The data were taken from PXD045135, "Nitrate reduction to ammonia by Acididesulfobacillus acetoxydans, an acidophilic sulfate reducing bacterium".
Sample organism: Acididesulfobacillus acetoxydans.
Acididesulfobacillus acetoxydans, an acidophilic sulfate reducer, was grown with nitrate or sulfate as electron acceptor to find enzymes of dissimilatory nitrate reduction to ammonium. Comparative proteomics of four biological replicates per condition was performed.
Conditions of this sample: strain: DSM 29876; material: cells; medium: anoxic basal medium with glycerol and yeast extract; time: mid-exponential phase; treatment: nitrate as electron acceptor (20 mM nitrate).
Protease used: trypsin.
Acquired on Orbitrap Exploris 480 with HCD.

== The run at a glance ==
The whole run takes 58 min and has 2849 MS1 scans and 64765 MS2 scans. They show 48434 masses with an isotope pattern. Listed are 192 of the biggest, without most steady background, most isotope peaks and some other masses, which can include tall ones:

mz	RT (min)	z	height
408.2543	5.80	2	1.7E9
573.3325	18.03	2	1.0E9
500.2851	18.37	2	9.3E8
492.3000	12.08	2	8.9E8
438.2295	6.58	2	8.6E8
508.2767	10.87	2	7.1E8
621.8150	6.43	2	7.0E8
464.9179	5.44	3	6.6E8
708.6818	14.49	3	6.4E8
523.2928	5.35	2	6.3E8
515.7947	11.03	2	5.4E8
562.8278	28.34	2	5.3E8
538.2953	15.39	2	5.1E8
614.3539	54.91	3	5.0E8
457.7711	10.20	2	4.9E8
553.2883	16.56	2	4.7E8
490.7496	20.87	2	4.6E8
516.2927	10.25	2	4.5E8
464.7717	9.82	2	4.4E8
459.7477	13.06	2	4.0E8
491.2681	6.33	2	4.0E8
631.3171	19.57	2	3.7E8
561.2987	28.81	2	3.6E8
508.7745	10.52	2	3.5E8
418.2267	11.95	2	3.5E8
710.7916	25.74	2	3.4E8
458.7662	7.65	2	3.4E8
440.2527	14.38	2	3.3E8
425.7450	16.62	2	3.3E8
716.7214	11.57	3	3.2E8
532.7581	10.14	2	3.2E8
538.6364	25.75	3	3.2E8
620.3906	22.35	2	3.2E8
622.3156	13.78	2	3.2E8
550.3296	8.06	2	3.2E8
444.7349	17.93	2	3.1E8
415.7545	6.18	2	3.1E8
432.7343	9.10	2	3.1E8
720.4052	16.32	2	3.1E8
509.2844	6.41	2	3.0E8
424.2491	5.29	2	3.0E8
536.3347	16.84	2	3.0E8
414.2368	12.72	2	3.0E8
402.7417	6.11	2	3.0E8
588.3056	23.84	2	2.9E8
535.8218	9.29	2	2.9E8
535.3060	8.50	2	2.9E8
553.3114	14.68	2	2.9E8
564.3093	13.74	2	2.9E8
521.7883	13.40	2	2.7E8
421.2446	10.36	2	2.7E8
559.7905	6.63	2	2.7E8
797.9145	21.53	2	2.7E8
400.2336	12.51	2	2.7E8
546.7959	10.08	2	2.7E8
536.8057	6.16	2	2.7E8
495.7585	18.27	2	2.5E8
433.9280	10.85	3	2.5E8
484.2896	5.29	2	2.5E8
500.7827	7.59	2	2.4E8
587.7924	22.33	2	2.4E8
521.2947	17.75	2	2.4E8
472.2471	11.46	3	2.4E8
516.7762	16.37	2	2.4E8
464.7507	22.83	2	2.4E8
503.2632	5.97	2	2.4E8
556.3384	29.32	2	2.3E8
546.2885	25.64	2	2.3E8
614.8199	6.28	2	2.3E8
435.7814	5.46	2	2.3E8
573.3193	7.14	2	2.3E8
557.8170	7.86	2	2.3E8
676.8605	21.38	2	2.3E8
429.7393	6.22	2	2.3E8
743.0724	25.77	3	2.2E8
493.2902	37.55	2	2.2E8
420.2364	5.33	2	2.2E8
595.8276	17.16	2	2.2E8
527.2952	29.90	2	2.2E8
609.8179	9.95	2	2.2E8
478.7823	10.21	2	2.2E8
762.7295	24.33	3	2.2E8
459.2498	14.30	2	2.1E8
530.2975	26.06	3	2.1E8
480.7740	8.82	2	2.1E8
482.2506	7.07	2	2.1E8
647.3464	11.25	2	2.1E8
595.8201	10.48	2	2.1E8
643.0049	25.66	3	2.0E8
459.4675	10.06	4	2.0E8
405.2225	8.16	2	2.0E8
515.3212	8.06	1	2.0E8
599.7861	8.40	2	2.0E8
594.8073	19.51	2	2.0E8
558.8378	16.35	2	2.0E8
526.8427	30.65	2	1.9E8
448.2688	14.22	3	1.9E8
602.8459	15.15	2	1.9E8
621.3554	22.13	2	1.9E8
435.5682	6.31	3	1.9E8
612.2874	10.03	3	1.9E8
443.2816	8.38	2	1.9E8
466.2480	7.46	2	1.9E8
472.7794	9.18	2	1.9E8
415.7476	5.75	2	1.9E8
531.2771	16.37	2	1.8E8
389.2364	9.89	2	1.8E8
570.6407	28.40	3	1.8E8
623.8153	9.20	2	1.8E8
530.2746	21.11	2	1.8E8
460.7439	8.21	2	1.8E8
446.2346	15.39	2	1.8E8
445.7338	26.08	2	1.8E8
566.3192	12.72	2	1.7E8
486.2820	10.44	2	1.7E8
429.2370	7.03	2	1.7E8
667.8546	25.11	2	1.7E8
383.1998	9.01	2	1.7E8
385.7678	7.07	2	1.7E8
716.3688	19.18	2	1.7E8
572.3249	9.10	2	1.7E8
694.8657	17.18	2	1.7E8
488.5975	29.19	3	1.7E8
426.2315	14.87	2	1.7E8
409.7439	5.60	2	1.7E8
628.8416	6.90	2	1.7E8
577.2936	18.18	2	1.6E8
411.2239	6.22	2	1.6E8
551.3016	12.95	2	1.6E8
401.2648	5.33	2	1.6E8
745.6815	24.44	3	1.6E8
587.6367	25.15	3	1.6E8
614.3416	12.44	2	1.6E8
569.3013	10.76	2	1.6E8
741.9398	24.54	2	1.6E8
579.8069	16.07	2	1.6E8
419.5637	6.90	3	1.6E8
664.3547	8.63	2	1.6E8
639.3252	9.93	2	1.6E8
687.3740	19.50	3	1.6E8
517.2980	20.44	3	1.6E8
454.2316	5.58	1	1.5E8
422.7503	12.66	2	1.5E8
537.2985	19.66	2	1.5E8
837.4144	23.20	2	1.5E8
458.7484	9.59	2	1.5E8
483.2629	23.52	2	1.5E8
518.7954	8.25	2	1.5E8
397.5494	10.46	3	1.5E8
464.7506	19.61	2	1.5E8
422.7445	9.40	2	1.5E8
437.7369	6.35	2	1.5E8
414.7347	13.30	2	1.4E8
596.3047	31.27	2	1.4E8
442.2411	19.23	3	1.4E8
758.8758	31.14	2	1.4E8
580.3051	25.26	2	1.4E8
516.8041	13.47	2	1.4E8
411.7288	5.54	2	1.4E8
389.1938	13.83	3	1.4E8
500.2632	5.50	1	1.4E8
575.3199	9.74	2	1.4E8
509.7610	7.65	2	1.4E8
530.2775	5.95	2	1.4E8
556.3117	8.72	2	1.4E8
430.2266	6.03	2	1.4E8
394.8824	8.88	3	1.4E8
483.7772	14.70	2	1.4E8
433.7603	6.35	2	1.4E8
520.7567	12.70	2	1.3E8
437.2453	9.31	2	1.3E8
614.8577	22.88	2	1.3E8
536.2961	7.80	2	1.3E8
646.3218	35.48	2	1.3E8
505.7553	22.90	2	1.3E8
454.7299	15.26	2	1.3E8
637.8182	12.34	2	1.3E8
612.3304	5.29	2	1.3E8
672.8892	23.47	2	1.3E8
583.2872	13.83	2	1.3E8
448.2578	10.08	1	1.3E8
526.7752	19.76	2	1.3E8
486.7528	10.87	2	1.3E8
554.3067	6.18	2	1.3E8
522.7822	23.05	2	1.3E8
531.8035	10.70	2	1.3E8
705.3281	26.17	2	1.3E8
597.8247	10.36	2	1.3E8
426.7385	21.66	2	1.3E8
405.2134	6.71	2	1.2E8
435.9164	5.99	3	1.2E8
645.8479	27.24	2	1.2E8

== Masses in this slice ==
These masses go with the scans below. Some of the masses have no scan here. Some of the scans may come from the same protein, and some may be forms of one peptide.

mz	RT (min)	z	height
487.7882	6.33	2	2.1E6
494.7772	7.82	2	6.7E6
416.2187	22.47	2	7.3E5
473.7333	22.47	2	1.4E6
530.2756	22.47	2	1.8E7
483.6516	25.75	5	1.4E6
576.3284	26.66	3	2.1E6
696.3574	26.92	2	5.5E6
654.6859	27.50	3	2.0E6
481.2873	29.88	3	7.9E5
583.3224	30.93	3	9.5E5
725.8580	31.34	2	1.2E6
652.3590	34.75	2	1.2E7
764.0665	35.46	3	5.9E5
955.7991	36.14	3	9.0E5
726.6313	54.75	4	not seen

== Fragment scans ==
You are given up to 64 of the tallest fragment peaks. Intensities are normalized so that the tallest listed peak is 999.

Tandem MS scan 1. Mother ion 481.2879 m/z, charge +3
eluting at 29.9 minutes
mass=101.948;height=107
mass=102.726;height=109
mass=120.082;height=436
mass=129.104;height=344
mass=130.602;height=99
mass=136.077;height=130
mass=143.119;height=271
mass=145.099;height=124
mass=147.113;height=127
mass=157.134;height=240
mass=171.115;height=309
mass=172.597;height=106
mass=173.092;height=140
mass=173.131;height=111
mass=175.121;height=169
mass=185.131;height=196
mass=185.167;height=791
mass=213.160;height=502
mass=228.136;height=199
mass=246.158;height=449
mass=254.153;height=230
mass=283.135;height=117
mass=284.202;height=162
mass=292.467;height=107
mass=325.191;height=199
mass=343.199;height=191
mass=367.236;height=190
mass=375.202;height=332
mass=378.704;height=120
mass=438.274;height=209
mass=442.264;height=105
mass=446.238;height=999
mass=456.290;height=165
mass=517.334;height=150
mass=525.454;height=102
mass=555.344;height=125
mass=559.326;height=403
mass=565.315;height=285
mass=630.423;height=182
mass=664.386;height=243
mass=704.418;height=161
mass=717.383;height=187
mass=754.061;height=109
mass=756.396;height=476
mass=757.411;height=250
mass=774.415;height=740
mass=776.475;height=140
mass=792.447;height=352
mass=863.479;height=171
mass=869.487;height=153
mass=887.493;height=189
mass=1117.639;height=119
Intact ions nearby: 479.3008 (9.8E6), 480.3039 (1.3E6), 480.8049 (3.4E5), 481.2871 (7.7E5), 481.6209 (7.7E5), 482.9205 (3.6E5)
Peak identities: 175.121 = y1 +R | 246.158 = y2 +A | 375.202 = y3 +E | 446.238 = y4 +A | 559.326 = y5 +L | 717.383 = y7 +GT | 774.415 = y8 +G | 887.493 = y9 +L | 213.160 = b2 +VL | 284.202 = b3 +A | 555.344 = b6 +VTA | 756.396 = y8-H2O | 378.704 = y8-H2O(2+) | 869.487 = y9-H2O | 185.167 = a2 | 143.119 = internal AV-CO | 145.099 = internal TA-CO | 157.134 = internal LA-CO | 171.115 = internal AV | 173.092 = internal TA | 185.131 = internal LA | 228.136 = internal LGG | 343.199 = internal AVTA
Interpretation: VLAVTALGGTLAEAR, 99%
From: Phosphoribosylamine--glycine ligase (purD, A0A8S0WN31)

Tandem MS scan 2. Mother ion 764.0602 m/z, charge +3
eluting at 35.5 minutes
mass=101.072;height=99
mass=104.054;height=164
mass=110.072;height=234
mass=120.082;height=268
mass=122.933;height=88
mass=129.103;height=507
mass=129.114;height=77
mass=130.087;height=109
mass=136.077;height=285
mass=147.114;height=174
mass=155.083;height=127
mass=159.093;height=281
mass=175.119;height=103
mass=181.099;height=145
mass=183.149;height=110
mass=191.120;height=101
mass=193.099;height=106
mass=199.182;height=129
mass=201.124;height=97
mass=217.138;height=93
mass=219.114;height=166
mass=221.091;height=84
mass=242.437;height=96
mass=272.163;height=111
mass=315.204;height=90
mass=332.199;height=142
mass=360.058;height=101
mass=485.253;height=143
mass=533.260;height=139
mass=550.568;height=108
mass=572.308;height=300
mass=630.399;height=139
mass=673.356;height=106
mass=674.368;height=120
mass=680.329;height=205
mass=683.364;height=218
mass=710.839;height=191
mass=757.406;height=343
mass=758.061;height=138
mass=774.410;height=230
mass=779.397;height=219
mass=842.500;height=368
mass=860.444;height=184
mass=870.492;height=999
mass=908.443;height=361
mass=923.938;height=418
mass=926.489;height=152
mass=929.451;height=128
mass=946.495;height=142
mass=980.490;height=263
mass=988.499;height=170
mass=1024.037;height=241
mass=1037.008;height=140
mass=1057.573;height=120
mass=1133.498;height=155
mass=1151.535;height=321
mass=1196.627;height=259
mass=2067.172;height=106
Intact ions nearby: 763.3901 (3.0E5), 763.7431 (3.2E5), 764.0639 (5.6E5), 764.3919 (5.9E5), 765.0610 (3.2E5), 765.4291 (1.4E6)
Peak identities: 147.114 = y1 +K | 533.260 = y5 | 680.329 = y6 +F | 779.397 = y7 +V | 908.443 = y8 +E | 1151.535 = y10 +GW | 710.839 = y13(2+) +PTA | 757.406 = b7 | 870.492 = b8 +I | 1037.008 = b19(2+) | 129.103 = y1-H2O | 130.087 = y1-NH3 | 201.124 = y2-NH3 | 272.163 = y3-NH3 | 683.364 = b6-NH3 | 842.500 = a8 | 758.061 = precursor-H2O(3+) | 104.054 = immonium M | 120.082 = immonium F | 129.114 = immonium R | 159.093 = immonium W
Interpretation: LVMREAGIPTAGWEVFEDAAK, 99%
From: Phosphoribosylamine--glycine ligase (purD, A0A8S0WN31)
Likely interfering peptide: TGLAEMLKGGVIMDVTTPEQAK, charge 3, m/z 763.73; its peaks: 572.308 = y5 | 673.356 = y6 | 988.499 = y9 | 1057.573 = b11

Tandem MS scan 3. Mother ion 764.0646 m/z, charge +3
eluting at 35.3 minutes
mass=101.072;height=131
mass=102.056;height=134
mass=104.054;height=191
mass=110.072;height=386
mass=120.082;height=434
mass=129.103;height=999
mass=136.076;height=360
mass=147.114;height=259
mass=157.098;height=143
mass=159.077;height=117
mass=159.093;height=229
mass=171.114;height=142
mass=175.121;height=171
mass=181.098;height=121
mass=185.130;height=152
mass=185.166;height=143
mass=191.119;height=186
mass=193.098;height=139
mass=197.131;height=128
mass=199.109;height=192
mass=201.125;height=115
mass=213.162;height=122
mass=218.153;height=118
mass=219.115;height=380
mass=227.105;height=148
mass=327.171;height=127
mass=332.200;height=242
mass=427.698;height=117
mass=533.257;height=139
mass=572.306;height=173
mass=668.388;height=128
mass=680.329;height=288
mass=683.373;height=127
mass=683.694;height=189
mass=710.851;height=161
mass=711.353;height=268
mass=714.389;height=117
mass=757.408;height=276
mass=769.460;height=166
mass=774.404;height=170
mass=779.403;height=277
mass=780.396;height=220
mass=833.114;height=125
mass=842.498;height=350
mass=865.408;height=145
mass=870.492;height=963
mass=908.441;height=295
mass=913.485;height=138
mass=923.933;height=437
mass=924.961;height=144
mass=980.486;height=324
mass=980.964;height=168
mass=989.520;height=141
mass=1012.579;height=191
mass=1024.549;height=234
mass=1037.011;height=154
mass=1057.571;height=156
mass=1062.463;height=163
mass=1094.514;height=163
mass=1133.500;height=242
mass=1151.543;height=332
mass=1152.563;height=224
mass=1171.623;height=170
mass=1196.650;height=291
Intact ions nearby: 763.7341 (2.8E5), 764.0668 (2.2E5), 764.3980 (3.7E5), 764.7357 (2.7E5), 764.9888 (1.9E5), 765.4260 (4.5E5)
Same precursor as scan 2 and at about the same time. The peaks in common include scan 2's b19(2+), y1, y5, y6, y7, y8, y10 and y13(2+).
Peak identities: 147.114 = y1 +K | 218.153 = y2 +A | 533.257 = y5 +EDA | 680.329 = y6 +F | 779.403 = y7 +V | 908.441 = y8 +E | 1094.514 = y9 +W | 1151.543 = y10 +G | 710.851 = y13(2+) +PTA | 213.162 = b2 +LV | 757.408 = b7 | 870.492 = b8 +I | 1196.650 = b12 | 1037.011 = b19(2+) | 129.103 = y1-H2O | 201.125 = y2-NH3 | 185.166 = a2 | 842.498 = a8 | 327.171 = internal PTAG | 102.056 = immonium E | 104.054 = immonium M | 120.082 = immonium F | 159.093 = immonium W | 711.353 = y13(2+)+i
Interpretation: LVMREAGIPTAGWEVFEDAAK, 99%
From: Phosphoribosylamine--glycine ligase (purD, A0A8S0WN31)

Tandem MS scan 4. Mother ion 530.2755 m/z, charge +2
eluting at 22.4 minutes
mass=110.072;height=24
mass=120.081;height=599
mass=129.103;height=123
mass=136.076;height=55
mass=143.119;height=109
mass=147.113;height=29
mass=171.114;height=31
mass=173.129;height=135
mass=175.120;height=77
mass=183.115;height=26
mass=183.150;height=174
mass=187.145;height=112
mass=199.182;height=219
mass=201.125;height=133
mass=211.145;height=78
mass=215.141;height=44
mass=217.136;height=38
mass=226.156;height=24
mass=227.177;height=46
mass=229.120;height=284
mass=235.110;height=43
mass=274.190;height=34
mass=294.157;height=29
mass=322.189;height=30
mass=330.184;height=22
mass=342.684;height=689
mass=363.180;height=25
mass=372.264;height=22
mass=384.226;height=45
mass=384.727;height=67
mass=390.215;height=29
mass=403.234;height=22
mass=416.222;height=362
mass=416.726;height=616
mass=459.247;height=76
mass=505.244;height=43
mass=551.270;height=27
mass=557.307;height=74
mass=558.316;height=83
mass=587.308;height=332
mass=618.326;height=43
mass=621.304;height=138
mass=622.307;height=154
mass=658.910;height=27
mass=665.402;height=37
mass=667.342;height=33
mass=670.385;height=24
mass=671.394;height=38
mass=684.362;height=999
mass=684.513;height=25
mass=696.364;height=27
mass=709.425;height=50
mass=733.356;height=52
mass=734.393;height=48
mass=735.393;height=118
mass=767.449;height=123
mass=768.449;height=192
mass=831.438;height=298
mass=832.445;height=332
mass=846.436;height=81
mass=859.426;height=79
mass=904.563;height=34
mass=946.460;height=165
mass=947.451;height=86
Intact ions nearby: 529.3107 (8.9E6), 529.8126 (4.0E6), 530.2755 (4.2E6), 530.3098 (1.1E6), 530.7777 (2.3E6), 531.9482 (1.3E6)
Peak identities: 175.120 = y1 +R | 322.189 = y2 +F | 459.247 = y3 +H | 587.308 = y5 +GA | 294.157 = y5(2+) | 684.362 = y6 +P | 342.684 = y6(2+) | 831.438 = y7 +F | 416.222 = y7(2+) | 946.460 = y8 +D | 229.120 = b2 +ID | 667.342 = y6-NH3 | 201.125 = a2 | 363.180 = internal PGAH | 110.072 = immonium H | 120.081 = immonium F
Interpretation: IDFPGAHFR, 99%
From: Phosphoribosylamine--glycine ligase (purD, A0A8S0WN31)

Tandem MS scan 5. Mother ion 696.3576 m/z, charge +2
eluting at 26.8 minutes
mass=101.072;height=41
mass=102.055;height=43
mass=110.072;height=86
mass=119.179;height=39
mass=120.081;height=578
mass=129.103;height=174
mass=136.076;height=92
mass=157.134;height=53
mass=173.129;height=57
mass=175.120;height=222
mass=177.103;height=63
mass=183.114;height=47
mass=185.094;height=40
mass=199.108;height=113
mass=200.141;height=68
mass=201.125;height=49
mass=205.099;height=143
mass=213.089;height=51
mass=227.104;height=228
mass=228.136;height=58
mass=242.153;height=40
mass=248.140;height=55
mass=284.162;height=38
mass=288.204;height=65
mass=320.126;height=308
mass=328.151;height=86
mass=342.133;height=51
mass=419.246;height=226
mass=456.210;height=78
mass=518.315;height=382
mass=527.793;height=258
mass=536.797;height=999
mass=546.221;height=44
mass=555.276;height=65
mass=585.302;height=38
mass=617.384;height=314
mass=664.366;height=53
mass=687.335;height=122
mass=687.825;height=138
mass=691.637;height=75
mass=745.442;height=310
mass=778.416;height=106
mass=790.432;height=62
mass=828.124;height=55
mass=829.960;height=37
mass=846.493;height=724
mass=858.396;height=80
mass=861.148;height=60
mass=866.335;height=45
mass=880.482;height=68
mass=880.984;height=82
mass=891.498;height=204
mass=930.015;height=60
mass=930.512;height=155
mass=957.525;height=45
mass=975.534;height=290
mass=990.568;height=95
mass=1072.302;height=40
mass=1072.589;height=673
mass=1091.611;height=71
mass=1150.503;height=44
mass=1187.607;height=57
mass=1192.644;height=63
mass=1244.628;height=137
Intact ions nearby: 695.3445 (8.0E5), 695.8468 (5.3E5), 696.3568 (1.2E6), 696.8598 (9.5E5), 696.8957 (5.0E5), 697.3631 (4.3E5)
Peak identities: 175.120 = y1 +R | 288.204 = y2 +L | 419.246 = y3 +M | 518.315 = y4 +V | 617.384 = y5 +V | 745.442 = y6 +Q | 846.493 = y7 +T | 975.534 = y8 +E | 1072.589 = y9 +P | 536.797 = y9(2+) | 1187.607 = y10 +D | 1244.628 = y11 +G | 205.099 = b2 +FG | 320.126 = b3 +D | 546.221 = b5 +PE | 957.525 = y8-H2O | 527.793 = y9-H2O(2+) | 585.302 = y10-H2O(2+) | 177.103 = a2 | 185.094 = internal DP-CO | 199.108 = internal PE-CO | 200.141 = internal QV-CO | 213.089 = internal DP | 227.104 = internal PE | 228.136 = internal QV | 328.151 = internal PET | 342.133 = internal DPE | 456.210 = internal PETQ | 555.276 = internal PETQV | 101.072 = immonium Q | 102.055 = immonium E | 120.081 = immonium F
Interpretation: FGDPETQVVMLR, 99%
From: Phosphoribosylamine--glycine ligase (purD, A0A8S0WN31)
Likely interfering peptide: LSTTVINSYLGPK, charge 2, m/z 696.89; its peaks: 201.125 = b2 | 664.366 = y6 | 778.416 = y7 | 891.498 = y8 | 990.568 = y9 | 1091.611 = y10

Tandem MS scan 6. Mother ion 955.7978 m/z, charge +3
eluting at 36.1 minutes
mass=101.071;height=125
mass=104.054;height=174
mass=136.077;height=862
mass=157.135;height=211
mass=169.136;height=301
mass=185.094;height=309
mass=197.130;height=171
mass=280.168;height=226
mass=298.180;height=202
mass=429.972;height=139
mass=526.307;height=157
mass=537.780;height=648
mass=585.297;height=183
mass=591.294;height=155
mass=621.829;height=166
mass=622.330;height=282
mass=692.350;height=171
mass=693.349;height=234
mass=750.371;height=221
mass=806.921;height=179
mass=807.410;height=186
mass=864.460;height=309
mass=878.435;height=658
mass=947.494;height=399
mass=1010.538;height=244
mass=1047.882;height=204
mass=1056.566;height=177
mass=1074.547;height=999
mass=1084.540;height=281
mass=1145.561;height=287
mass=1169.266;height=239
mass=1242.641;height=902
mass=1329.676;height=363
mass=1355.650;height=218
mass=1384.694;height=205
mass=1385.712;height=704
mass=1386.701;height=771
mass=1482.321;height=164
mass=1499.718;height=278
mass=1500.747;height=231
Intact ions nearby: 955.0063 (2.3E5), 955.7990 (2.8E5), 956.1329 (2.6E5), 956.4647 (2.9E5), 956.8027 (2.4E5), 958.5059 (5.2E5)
Peak identities: 591.294 = y5 | 692.350 = y6 +T | 878.435 = y7 +W | 1074.547 = y9 +PV | 537.780 = y9(2+) | 1242.641 = y11 +PA | 621.829 = y11(2+) | 1329.676 = y12 +S | 585.297 = b6 | 1084.540 = b12 | 1355.650 = b15-H2O | 157.135 = a2 | 169.136 = internal PV-CO | 185.094 = internal SP | 197.130 = internal PV | 104.054 = immonium M | 136.077 = immonium Y
Interpretation: ALDGDLGLNTGGMGTYSPAPVWTSEVEK, 90%
From: Phosphoribosylamine--glycine ligase (purD, A0A8S0WN31)

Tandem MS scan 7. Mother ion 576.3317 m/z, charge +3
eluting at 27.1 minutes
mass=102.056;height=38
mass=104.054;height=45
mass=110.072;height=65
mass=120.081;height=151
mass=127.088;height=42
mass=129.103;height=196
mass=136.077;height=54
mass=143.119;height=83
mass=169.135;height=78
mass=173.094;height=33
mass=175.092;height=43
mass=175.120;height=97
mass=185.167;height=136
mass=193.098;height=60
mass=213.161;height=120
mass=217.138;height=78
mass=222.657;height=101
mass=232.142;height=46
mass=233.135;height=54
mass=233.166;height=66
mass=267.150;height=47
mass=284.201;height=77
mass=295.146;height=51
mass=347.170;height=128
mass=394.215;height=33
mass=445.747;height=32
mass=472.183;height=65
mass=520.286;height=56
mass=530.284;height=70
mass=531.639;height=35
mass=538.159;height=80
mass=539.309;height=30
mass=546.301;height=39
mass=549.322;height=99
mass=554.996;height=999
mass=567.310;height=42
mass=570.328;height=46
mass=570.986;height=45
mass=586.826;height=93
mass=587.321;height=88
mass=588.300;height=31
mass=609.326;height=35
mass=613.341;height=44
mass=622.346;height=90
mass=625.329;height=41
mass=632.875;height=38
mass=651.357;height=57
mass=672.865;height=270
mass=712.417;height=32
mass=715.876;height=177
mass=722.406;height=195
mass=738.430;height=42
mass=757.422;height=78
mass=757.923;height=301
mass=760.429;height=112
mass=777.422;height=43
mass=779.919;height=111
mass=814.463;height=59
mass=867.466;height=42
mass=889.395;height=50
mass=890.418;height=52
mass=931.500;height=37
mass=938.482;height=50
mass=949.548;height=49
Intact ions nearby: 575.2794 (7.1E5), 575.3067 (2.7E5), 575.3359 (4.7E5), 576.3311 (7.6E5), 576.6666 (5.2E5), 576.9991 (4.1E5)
Compared with scan 1, the neutral mass is about 285.13 Da heavier. Shared peaks include scan 1's b2, b3 and y1.
Peak identities: 175.120 = y1 +R | 530.284 = y10(2+) | 586.826 = y11(2+) +L | 622.346 = y12(2+) +A | 672.865 = y13(2+) +T | 722.406 = y14(2+) +V | 757.923 = y15(2+) +A | 814.463 = y16(2+) +L | 213.161 = b2 +VL | 284.201 = b3 +A | 712.417 = b15(2+) | 613.341 = y12-H2O(2+) | 185.167 = a2 | 570.328 = precursor-H2O(3+) | 102.056 = immonium E
Interpretation: VLAVTALGGTLAEARER, 90%
From: Phosphoribosylamine--glycine ligase (purD, A0A8S0WN31)

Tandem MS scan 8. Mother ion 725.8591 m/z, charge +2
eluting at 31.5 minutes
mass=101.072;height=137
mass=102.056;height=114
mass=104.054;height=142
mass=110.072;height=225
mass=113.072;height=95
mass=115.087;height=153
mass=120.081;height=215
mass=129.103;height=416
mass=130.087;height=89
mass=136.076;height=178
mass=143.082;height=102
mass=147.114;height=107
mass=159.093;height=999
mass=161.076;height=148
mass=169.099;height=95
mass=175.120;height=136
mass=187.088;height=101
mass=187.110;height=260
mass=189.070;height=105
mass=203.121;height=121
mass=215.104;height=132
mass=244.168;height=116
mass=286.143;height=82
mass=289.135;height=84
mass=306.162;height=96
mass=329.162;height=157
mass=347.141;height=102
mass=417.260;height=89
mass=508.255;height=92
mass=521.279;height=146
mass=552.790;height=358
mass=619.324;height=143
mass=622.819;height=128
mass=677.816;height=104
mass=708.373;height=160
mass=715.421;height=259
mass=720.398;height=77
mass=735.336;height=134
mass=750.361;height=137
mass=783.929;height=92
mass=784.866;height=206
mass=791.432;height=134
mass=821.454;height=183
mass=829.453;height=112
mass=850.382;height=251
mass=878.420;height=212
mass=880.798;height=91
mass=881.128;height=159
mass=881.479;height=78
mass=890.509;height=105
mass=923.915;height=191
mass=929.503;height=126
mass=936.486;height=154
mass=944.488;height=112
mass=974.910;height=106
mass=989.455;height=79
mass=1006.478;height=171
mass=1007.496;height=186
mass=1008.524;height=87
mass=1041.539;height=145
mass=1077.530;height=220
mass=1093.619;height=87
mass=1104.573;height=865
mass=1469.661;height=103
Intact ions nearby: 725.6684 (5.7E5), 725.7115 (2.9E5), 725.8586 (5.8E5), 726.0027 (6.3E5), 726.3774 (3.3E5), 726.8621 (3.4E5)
Peak identities: 175.120 = y1 +R | 508.255 = y4 +FGE | 708.373 = y6 +SL | 821.454 = y7 +L | 936.486 = y8 +D | 1104.573 = y10 +PA | 552.790 = y10(2+) | 189.070 = b2 +GM | 347.141 = b4 +GT | 622.819 = y12-H2O(2+) | 161.076 = a2 | 102.056 = immonium E | 104.054 = immonium M | 120.081 = immonium F
Interpretation: GMGTPADLSLFGER, 99%
From: Riboflavin biosynthesis protein (DEACI_0963, A0A8S0WQC4)
Likely interfering peptide: AAWFMVDNYAQQMSDRNK, charge 3, m/z 725.67; its peaks: 143.082 = b2 | 147.114 = y1 | 329.162 = b3 | 417.260 = y3 | 750.361 = y6 | 878.420 = y7 | 1006.478 = y8 | 1469.661 = y12

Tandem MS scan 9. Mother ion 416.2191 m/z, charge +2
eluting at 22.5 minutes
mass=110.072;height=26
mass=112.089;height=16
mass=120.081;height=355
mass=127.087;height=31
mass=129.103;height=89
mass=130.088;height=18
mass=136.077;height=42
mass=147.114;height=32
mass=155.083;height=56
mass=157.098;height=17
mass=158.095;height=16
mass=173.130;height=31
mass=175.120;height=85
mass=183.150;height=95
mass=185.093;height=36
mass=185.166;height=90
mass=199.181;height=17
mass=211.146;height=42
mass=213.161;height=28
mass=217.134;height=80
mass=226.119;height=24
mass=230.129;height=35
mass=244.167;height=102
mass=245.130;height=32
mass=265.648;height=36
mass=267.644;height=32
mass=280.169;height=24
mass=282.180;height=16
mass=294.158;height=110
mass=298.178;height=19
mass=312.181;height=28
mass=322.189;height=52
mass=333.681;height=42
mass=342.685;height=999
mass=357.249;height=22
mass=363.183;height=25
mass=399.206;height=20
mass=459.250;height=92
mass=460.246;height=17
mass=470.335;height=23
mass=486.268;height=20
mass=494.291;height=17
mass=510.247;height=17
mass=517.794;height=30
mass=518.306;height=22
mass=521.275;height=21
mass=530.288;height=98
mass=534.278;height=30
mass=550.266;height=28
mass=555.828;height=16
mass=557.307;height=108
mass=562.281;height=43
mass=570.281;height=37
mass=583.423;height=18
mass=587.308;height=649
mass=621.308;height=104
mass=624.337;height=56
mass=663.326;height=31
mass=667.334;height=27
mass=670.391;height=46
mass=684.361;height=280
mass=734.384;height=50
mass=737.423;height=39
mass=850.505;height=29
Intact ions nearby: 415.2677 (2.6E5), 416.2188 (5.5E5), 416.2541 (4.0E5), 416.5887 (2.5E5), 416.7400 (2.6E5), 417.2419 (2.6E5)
Compared with scan 4, the neutral mass is about 228.11 Da lighter. The two peak together, so the shorter may have broken off the longer in the ion source. Shared peaks include that scan's y1, y2, y3, y5, y5(2+), y6 and y6(2+).
Peak identities: 175.120 = y1 +R | 322.189 = y2 +F | 459.250 = y3 +H | 530.288 = y4 +A | 265.648 = y4(2+) | 587.308 = y5 +G | 294.158 = y5(2+) | 684.361 = y6 +P | 342.685 = y6(2+) | 245.130 = b2 +FP | 510.247 = b5 +GAH | 158.095 = y1-NH3 | 570.281 = y5-NH3 | 667.334 = y6-NH3 | 217.134 = a2 | 127.087 = internal PG-CO | 155.083 = internal PG | 226.119 = internal PGA | 363.183 = internal PGAH | 110.072 = immonium H | 112.089 = immonium R-NH3 | 120.081 = immonium F
Interpretation: FPGAHFR, 99%
From: Phosphoribosylamine--glycine ligase (purD, A0A8S0WN31)

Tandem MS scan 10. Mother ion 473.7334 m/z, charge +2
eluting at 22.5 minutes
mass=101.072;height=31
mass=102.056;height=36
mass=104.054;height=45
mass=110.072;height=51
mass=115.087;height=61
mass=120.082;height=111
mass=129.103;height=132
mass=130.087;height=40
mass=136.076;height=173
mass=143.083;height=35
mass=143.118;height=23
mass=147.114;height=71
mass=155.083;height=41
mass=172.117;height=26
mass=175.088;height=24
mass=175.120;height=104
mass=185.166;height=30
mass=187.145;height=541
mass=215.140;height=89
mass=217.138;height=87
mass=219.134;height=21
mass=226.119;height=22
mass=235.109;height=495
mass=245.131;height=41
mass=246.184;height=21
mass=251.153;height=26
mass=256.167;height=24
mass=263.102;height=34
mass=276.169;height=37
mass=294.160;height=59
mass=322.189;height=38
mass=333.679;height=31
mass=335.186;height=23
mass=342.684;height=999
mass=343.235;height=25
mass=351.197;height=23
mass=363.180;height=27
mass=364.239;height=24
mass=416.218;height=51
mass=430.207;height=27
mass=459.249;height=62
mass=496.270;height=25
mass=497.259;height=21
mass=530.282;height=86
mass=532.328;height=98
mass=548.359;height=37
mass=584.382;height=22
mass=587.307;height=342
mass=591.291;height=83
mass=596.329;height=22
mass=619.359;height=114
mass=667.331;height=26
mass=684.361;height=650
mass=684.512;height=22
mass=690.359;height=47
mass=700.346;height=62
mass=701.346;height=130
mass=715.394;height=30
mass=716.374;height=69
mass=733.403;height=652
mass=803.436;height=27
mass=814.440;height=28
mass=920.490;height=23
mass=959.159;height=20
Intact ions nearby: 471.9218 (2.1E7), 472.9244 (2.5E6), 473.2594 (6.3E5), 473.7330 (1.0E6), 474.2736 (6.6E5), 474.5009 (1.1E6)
Compared with scan 4, this peptide measures about 113.08 Da lighter. The two peak together, so the shorter may have broken off the longer in the ion source. Recurring here: scan 4's y1, y2, y3, y5, y5(2+), y6, y6(2+) and y7(2+).
Peak identities: 175.120 = y1 +R | 322.189 = y2 +F | 459.249 = y3 +H | 530.282 = y4 +A | 587.307 = y5 +G | 294.160 = y5(2+) | 684.361 = y6 +P | 342.684 = y6(2+) | 416.218 = y7(2+) +F | 263.102 = b2 +DF | 667.331 = y6-NH3 | 235.109 = a2 | 155.083 = internal PG | 226.119 = internal PGA | 245.131 = internal FP | 363.180 = internal PGAH | 110.072 = immonium H | 120.082 = immonium F
Interpretation: DFPGAHFR, 99%
From: Phosphoribosylamine--glycine ligase (purD, A0A8S0WN31)

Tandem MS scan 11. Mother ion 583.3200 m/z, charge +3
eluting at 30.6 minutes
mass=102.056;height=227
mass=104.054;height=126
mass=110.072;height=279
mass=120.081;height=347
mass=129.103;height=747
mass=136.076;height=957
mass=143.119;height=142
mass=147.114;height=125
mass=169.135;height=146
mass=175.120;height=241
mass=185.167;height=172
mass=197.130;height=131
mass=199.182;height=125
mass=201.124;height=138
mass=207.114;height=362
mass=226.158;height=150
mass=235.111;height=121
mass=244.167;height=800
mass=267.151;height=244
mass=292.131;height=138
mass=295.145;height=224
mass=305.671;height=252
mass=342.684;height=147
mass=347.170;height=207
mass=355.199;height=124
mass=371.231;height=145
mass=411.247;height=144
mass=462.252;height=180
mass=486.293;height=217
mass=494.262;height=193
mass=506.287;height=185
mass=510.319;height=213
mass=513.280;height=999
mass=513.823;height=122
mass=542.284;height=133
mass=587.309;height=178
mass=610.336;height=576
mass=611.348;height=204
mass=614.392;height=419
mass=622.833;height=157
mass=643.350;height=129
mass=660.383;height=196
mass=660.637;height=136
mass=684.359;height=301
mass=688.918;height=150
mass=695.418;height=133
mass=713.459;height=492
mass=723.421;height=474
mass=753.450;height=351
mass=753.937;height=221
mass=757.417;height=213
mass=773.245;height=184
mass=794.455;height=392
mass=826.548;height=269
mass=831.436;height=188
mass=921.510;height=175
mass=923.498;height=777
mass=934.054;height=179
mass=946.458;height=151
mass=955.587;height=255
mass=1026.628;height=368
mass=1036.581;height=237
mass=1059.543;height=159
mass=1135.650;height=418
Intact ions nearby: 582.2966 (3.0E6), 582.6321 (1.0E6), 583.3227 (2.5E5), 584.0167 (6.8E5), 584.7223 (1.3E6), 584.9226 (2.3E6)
Against scan 4, the neutral mass is about 688.40 Da heavier. Recurring here: that scan's y1, y5, y6, y6(2+), y7 and y8.
Peak identities: 175.120 = y1 +R | 587.309 = y5 | 684.359 = y6 +P | 342.684 = y6(2+) | 831.436 = y7 +F | 946.458 = y8 +D | 1059.543 = y9 +I | 622.833 = y11(2+) +GK | 757.417 = y14(2+) +GLV | 235.111 = b2 +AY | 292.131 = b3 +G | 207.114 = a2 | 110.072 = immonium H | 120.081 = immonium F | 136.076 = immonium Y
Interpretation: AYGLVGKIDFPGAHFR, 99%
From: Phosphoribosylamine--glycine ligase (purD, A0A8S0WN31)
Likely interfering peptide: RLQDPLAELVKIEPK, charge 3, m/z 583.68; its peaks: 147.114 = y1 | 244.167 = y2 | 486.293 = y4 | 513.280 = b4 | 610.336 = b5 | 614.392 = y5 | 713.459 = y6 | 723.421 = b6 | 794.455 = b7 | 826.548 = y7 | 923.498 = b8 | 955.587 = y8 | 1026.628 = y9 | 1036.581 = b9 | 1135.650 = b10

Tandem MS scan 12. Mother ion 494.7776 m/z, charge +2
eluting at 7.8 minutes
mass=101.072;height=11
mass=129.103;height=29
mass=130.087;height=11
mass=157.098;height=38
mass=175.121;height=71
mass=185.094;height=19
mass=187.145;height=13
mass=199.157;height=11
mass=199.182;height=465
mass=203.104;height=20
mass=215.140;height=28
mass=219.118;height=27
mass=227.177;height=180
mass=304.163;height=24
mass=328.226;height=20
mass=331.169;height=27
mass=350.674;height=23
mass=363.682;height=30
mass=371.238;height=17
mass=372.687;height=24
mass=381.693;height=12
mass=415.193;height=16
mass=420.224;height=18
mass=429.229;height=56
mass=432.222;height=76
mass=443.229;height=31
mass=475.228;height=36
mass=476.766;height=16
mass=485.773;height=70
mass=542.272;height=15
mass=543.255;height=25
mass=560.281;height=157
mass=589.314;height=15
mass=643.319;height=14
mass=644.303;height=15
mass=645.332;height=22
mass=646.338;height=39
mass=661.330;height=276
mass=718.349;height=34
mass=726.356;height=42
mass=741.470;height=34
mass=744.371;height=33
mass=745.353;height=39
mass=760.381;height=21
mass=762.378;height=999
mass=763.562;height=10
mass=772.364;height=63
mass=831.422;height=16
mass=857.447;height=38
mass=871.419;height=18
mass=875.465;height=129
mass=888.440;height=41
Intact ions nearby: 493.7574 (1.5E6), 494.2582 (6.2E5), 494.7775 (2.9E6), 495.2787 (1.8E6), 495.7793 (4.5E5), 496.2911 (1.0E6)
Peak identities: 175.121 = y1 +R | 304.163 = y2 +E | 432.222 = y3 +Q | 560.281 = y4 +Q | 661.330 = y5 +T | 331.169 = y5(2+) | 762.378 = y6 +T | 381.693 = y6(2+) | 875.465 = y7 +L | 227.177 = b2 +LL | 328.226 = b3 +T | 415.193 = y3-NH3 | 542.272 = y4-H2O | 543.255 = y4-NH3 | 643.319 = y5-H2O | 644.303 = y5-NH3 | 744.371 = y6-H2O | 745.353 = y6-NH3 | 372.687 = y6-H2O(2+) | 857.447 = y7-H2O | 429.229 = y7-H2O(2+) | 199.182 = a2 | 485.773 = precursor-H2O(2+) | 185.094 = internal TT-H2O | 187.145 = internal LT-CO | 203.104 = internal TT | 215.140 = internal LT | 101.072 = immonium Q
Interpretation: LLTTQQER, 99%
From: Riboflavin biosynthesis protein (DEACI_0963, A0A8S0WQC4)

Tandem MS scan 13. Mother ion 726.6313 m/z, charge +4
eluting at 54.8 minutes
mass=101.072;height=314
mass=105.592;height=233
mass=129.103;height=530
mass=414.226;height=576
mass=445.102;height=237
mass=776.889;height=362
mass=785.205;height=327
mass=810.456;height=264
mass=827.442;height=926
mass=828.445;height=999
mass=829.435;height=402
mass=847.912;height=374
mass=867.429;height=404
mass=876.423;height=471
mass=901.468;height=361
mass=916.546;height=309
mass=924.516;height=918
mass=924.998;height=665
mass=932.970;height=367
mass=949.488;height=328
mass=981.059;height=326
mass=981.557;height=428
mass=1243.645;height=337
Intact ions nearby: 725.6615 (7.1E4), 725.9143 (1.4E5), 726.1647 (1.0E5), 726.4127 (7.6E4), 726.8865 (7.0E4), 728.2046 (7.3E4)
Peak identities: 949.488 = y10 | 776.889 = y15(2+) | 876.423 = y17(2+) +QA | 932.970 = y18(2+) +L | 867.429 = y17-H2O(2+) | 129.103 = a2 | 101.072 = immonium Q
Interpretation: GVIVAQSLAEALQAVDEM[Oxidation]LGGAFGEAGKR, 60%
From: Phosphoribosylamine--glycine ligase (purD, A0A8S0WN31), if the peptide is right

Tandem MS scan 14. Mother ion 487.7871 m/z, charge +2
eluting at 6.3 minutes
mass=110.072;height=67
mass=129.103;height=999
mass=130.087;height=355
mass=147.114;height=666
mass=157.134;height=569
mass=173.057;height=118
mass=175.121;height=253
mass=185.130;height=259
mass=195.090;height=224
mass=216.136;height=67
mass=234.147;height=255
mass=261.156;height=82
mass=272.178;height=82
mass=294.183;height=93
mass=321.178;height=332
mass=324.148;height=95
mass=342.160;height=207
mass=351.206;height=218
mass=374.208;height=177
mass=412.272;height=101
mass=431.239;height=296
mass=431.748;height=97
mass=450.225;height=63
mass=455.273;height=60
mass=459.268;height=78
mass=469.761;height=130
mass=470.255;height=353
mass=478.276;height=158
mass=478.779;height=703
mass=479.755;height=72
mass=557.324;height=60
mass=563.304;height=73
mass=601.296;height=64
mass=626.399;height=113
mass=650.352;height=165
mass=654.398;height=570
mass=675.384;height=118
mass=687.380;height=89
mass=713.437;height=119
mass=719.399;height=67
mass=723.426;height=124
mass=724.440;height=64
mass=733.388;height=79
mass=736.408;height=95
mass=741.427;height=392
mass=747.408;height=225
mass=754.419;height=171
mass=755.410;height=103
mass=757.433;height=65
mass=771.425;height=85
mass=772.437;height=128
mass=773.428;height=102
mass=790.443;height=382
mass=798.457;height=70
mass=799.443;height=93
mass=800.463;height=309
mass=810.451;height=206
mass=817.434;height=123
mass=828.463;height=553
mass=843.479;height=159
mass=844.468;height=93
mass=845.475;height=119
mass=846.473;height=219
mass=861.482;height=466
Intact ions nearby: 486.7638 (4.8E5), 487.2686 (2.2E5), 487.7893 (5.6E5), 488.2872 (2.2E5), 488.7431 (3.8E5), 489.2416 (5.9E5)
Peak identities: 147.114 = y1 +K | 234.147 = y2 +S | 321.178 = y3 +S | 450.225 = y4 +E | 563.304 = y5 +L | 719.399 = y6 +R | 790.443 = y7 +A | 861.482 = y8 +A | 431.239 = y8(2+) | 185.130 = b2 +LA | 412.272 = b4 +AR | 654.398 = b6 +LE | 741.427 = b7 +S | 828.463 = b8 +S | 129.103 = y1-H2O | 130.087 = y1-NH3 | 216.136 = y2-H2O | 351.206 = y6-H2O(2+) | 772.437 = y7-H2O | 773.428 = y7-NH3 | 843.479 = y8-H2O | 844.468 = y8-NH3 | 723.426 = b7-H2O | 810.451 = b8-H2O | 157.134 = a2 | 626.399 = a6 | 713.437 = a7 | 800.463 = a8 | 478.779 = precursor-H2O(2+)
Interpretation: LAARLESSK, 99%
From: Phosphoribosylamine--glycine ligase (purD, A0A8S0WN31)

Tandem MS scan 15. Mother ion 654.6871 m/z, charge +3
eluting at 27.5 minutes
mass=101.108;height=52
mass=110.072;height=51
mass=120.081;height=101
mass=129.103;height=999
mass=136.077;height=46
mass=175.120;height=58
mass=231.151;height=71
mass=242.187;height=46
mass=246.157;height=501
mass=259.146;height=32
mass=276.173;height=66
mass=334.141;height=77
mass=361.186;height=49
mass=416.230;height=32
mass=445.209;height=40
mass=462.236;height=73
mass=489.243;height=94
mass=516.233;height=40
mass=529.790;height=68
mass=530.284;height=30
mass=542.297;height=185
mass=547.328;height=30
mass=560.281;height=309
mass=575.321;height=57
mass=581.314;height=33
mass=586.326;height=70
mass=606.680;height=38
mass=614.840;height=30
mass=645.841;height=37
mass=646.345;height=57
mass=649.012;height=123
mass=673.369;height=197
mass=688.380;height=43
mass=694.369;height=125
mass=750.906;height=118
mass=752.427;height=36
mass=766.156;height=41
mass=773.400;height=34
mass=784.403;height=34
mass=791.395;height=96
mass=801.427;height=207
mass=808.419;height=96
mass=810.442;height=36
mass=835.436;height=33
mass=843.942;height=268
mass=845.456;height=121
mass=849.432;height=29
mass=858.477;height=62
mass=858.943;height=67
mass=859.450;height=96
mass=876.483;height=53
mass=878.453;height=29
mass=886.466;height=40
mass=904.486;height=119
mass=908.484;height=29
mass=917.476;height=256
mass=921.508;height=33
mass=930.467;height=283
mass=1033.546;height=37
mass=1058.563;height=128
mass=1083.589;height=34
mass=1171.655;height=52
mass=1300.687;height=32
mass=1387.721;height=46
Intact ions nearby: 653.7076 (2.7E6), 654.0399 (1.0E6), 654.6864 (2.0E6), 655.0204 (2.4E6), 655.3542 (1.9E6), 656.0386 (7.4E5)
Peak identities: 175.120 = y1 +R | 246.157 = y2 +A | 361.186 = y3 +D | 489.243 = y4 +Q | 560.281 = y5 +A | 673.369 = y6 +L | 801.427 = y7 +Q | 930.467 = y8 +E | 1058.563 = y9 +K | 529.790 = y9(2+) | 1171.655 = y10 +L | 586.326 = y10(2+) | 1300.687 = y11 +E | 1387.721 = y12 +S | 694.369 = y12(2+) | 750.906 = y13(2+) +I | 808.419 = y14(2+) +D | 843.942 = y15(2+) +A | 917.476 = y16(2+) +F | 276.173 = b2 +KF | 462.236 = b4 +AD | 575.321 = b5 +I | 791.395 = b7 +SE | 904.486 = b8 +L | 581.314 = b10(2+) +KE | 858.943 = b15(2+) | 784.403 = y7-NH3 | 835.436 = y15-NH3(2+) | 908.484 = y16-H2O(2+) | 259.146 = b2-NH3 | 445.209 = b4-NH3 | 886.466 = b8-H2O | 101.108 = a1 | 547.328 = a5 | 876.483 = a8 | 649.012 = precursor-NH3(3+) | 242.187 = internal LK | 334.141 = internal FAD | 120.081 = immonium F | 859.450 = b15(2+)+i
Interpretation: KFADISELKEQLAQDAR, 99%
From: Riboflavin biosynthesis protein (DEACI_0963, A0A8S0WQC4)

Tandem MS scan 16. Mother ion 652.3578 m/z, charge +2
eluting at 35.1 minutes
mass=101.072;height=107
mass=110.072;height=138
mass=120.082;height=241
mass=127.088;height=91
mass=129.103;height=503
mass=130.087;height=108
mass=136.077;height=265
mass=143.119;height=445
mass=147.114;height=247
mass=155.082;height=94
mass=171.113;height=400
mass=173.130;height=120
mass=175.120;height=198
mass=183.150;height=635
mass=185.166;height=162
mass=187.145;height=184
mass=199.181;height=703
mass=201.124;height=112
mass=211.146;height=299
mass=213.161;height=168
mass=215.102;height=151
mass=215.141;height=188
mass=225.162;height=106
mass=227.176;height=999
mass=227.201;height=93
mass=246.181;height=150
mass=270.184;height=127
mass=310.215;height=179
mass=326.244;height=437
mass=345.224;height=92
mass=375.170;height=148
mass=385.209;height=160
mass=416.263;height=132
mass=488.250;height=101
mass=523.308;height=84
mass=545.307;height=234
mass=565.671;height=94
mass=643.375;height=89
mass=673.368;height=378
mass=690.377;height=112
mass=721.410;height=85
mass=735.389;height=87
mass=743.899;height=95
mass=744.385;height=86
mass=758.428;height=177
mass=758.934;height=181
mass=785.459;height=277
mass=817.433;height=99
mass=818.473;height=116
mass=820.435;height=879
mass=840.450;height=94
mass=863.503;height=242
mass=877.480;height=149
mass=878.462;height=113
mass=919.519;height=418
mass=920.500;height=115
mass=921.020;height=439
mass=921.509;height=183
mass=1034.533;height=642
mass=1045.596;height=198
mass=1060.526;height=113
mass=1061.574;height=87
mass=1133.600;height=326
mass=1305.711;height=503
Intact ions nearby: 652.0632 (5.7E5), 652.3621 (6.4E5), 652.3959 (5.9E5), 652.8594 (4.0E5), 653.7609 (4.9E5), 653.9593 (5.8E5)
Peak identities: 175.120 = y1 +R | 345.224 = y3 +GL | 416.263 = y4 +A | 545.307 = y5 +E | 673.368 = y6 +Q | 820.435 = y7 +F | 1034.533 = y9 +DV | 1133.600 = y10 +V | 171.113 = b2 +GI | 270.184 = b3 +V | 385.209 = b4 +D | 143.119 = a2 | 101.072 = immonium Q | 120.082 = immonium F
Interpretation: GIVDVFQEAGLR, 99%
From: Phosphoribosylamine--glycine ligase (purD, A0A8S0WN31)

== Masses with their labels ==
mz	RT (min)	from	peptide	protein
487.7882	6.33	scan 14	LAARLESSK	purD
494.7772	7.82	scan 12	LLTTQQER	Riboflavin biosynthesis protein (A0A8S0WQC4)
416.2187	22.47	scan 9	FPGAHFR	purD
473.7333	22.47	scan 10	DFPGAHFR	purD
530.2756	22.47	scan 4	IDFPGAHFR	purD
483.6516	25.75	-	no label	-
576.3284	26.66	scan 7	VLAVTALGGTLAEARER	purD
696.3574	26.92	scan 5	FGDPETQVVMLR	purD
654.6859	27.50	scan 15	KFADISELKEQLAQDAR	Riboflavin biosynthesis protein (A0A8S0WQC4)
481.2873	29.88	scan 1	VLAVTALGGTLAEAR	purD
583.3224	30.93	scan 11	AYGLVGKIDFPGAHFR	purD
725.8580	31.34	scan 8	GMGTPADLSLFGER	Riboflavin biosynthesis protein (A0A8S0WQC4)
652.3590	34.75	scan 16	GIVDVFQEAGLR	purD
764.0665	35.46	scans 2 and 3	LVMREAGIPTAGWEVFEDAAK	purD
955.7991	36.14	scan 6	ALDGDLGLNTGGMGTYSPAPVWTSEVEK	purD
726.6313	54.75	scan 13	GVIVAQSLAEALQAVDEM[Oxidation]LGGAFGEAGKR (uncertain)	purD, if the peptide is right

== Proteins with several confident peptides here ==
- Scans 1, 2, 3, 4, 5, 6, 7, 9, 10, 11, 14 and 16: 11 peptides of Phosphoribosylamine--glycine ligase (purD, A0A8S0WN31). These scans cover residues 77-88, 95-103, 108-128, 215-242, 287-298 and 378-410 of its 418 residues. Scan 13 may belong here too.
- Scans 8, 12 and 15: 3 peptides of Riboflavin biosynthesis protein (DEACI_0963, A0A8S0WQC4). These scans cover residues 67-74, 128-141 and 281-297 of its 311 residues.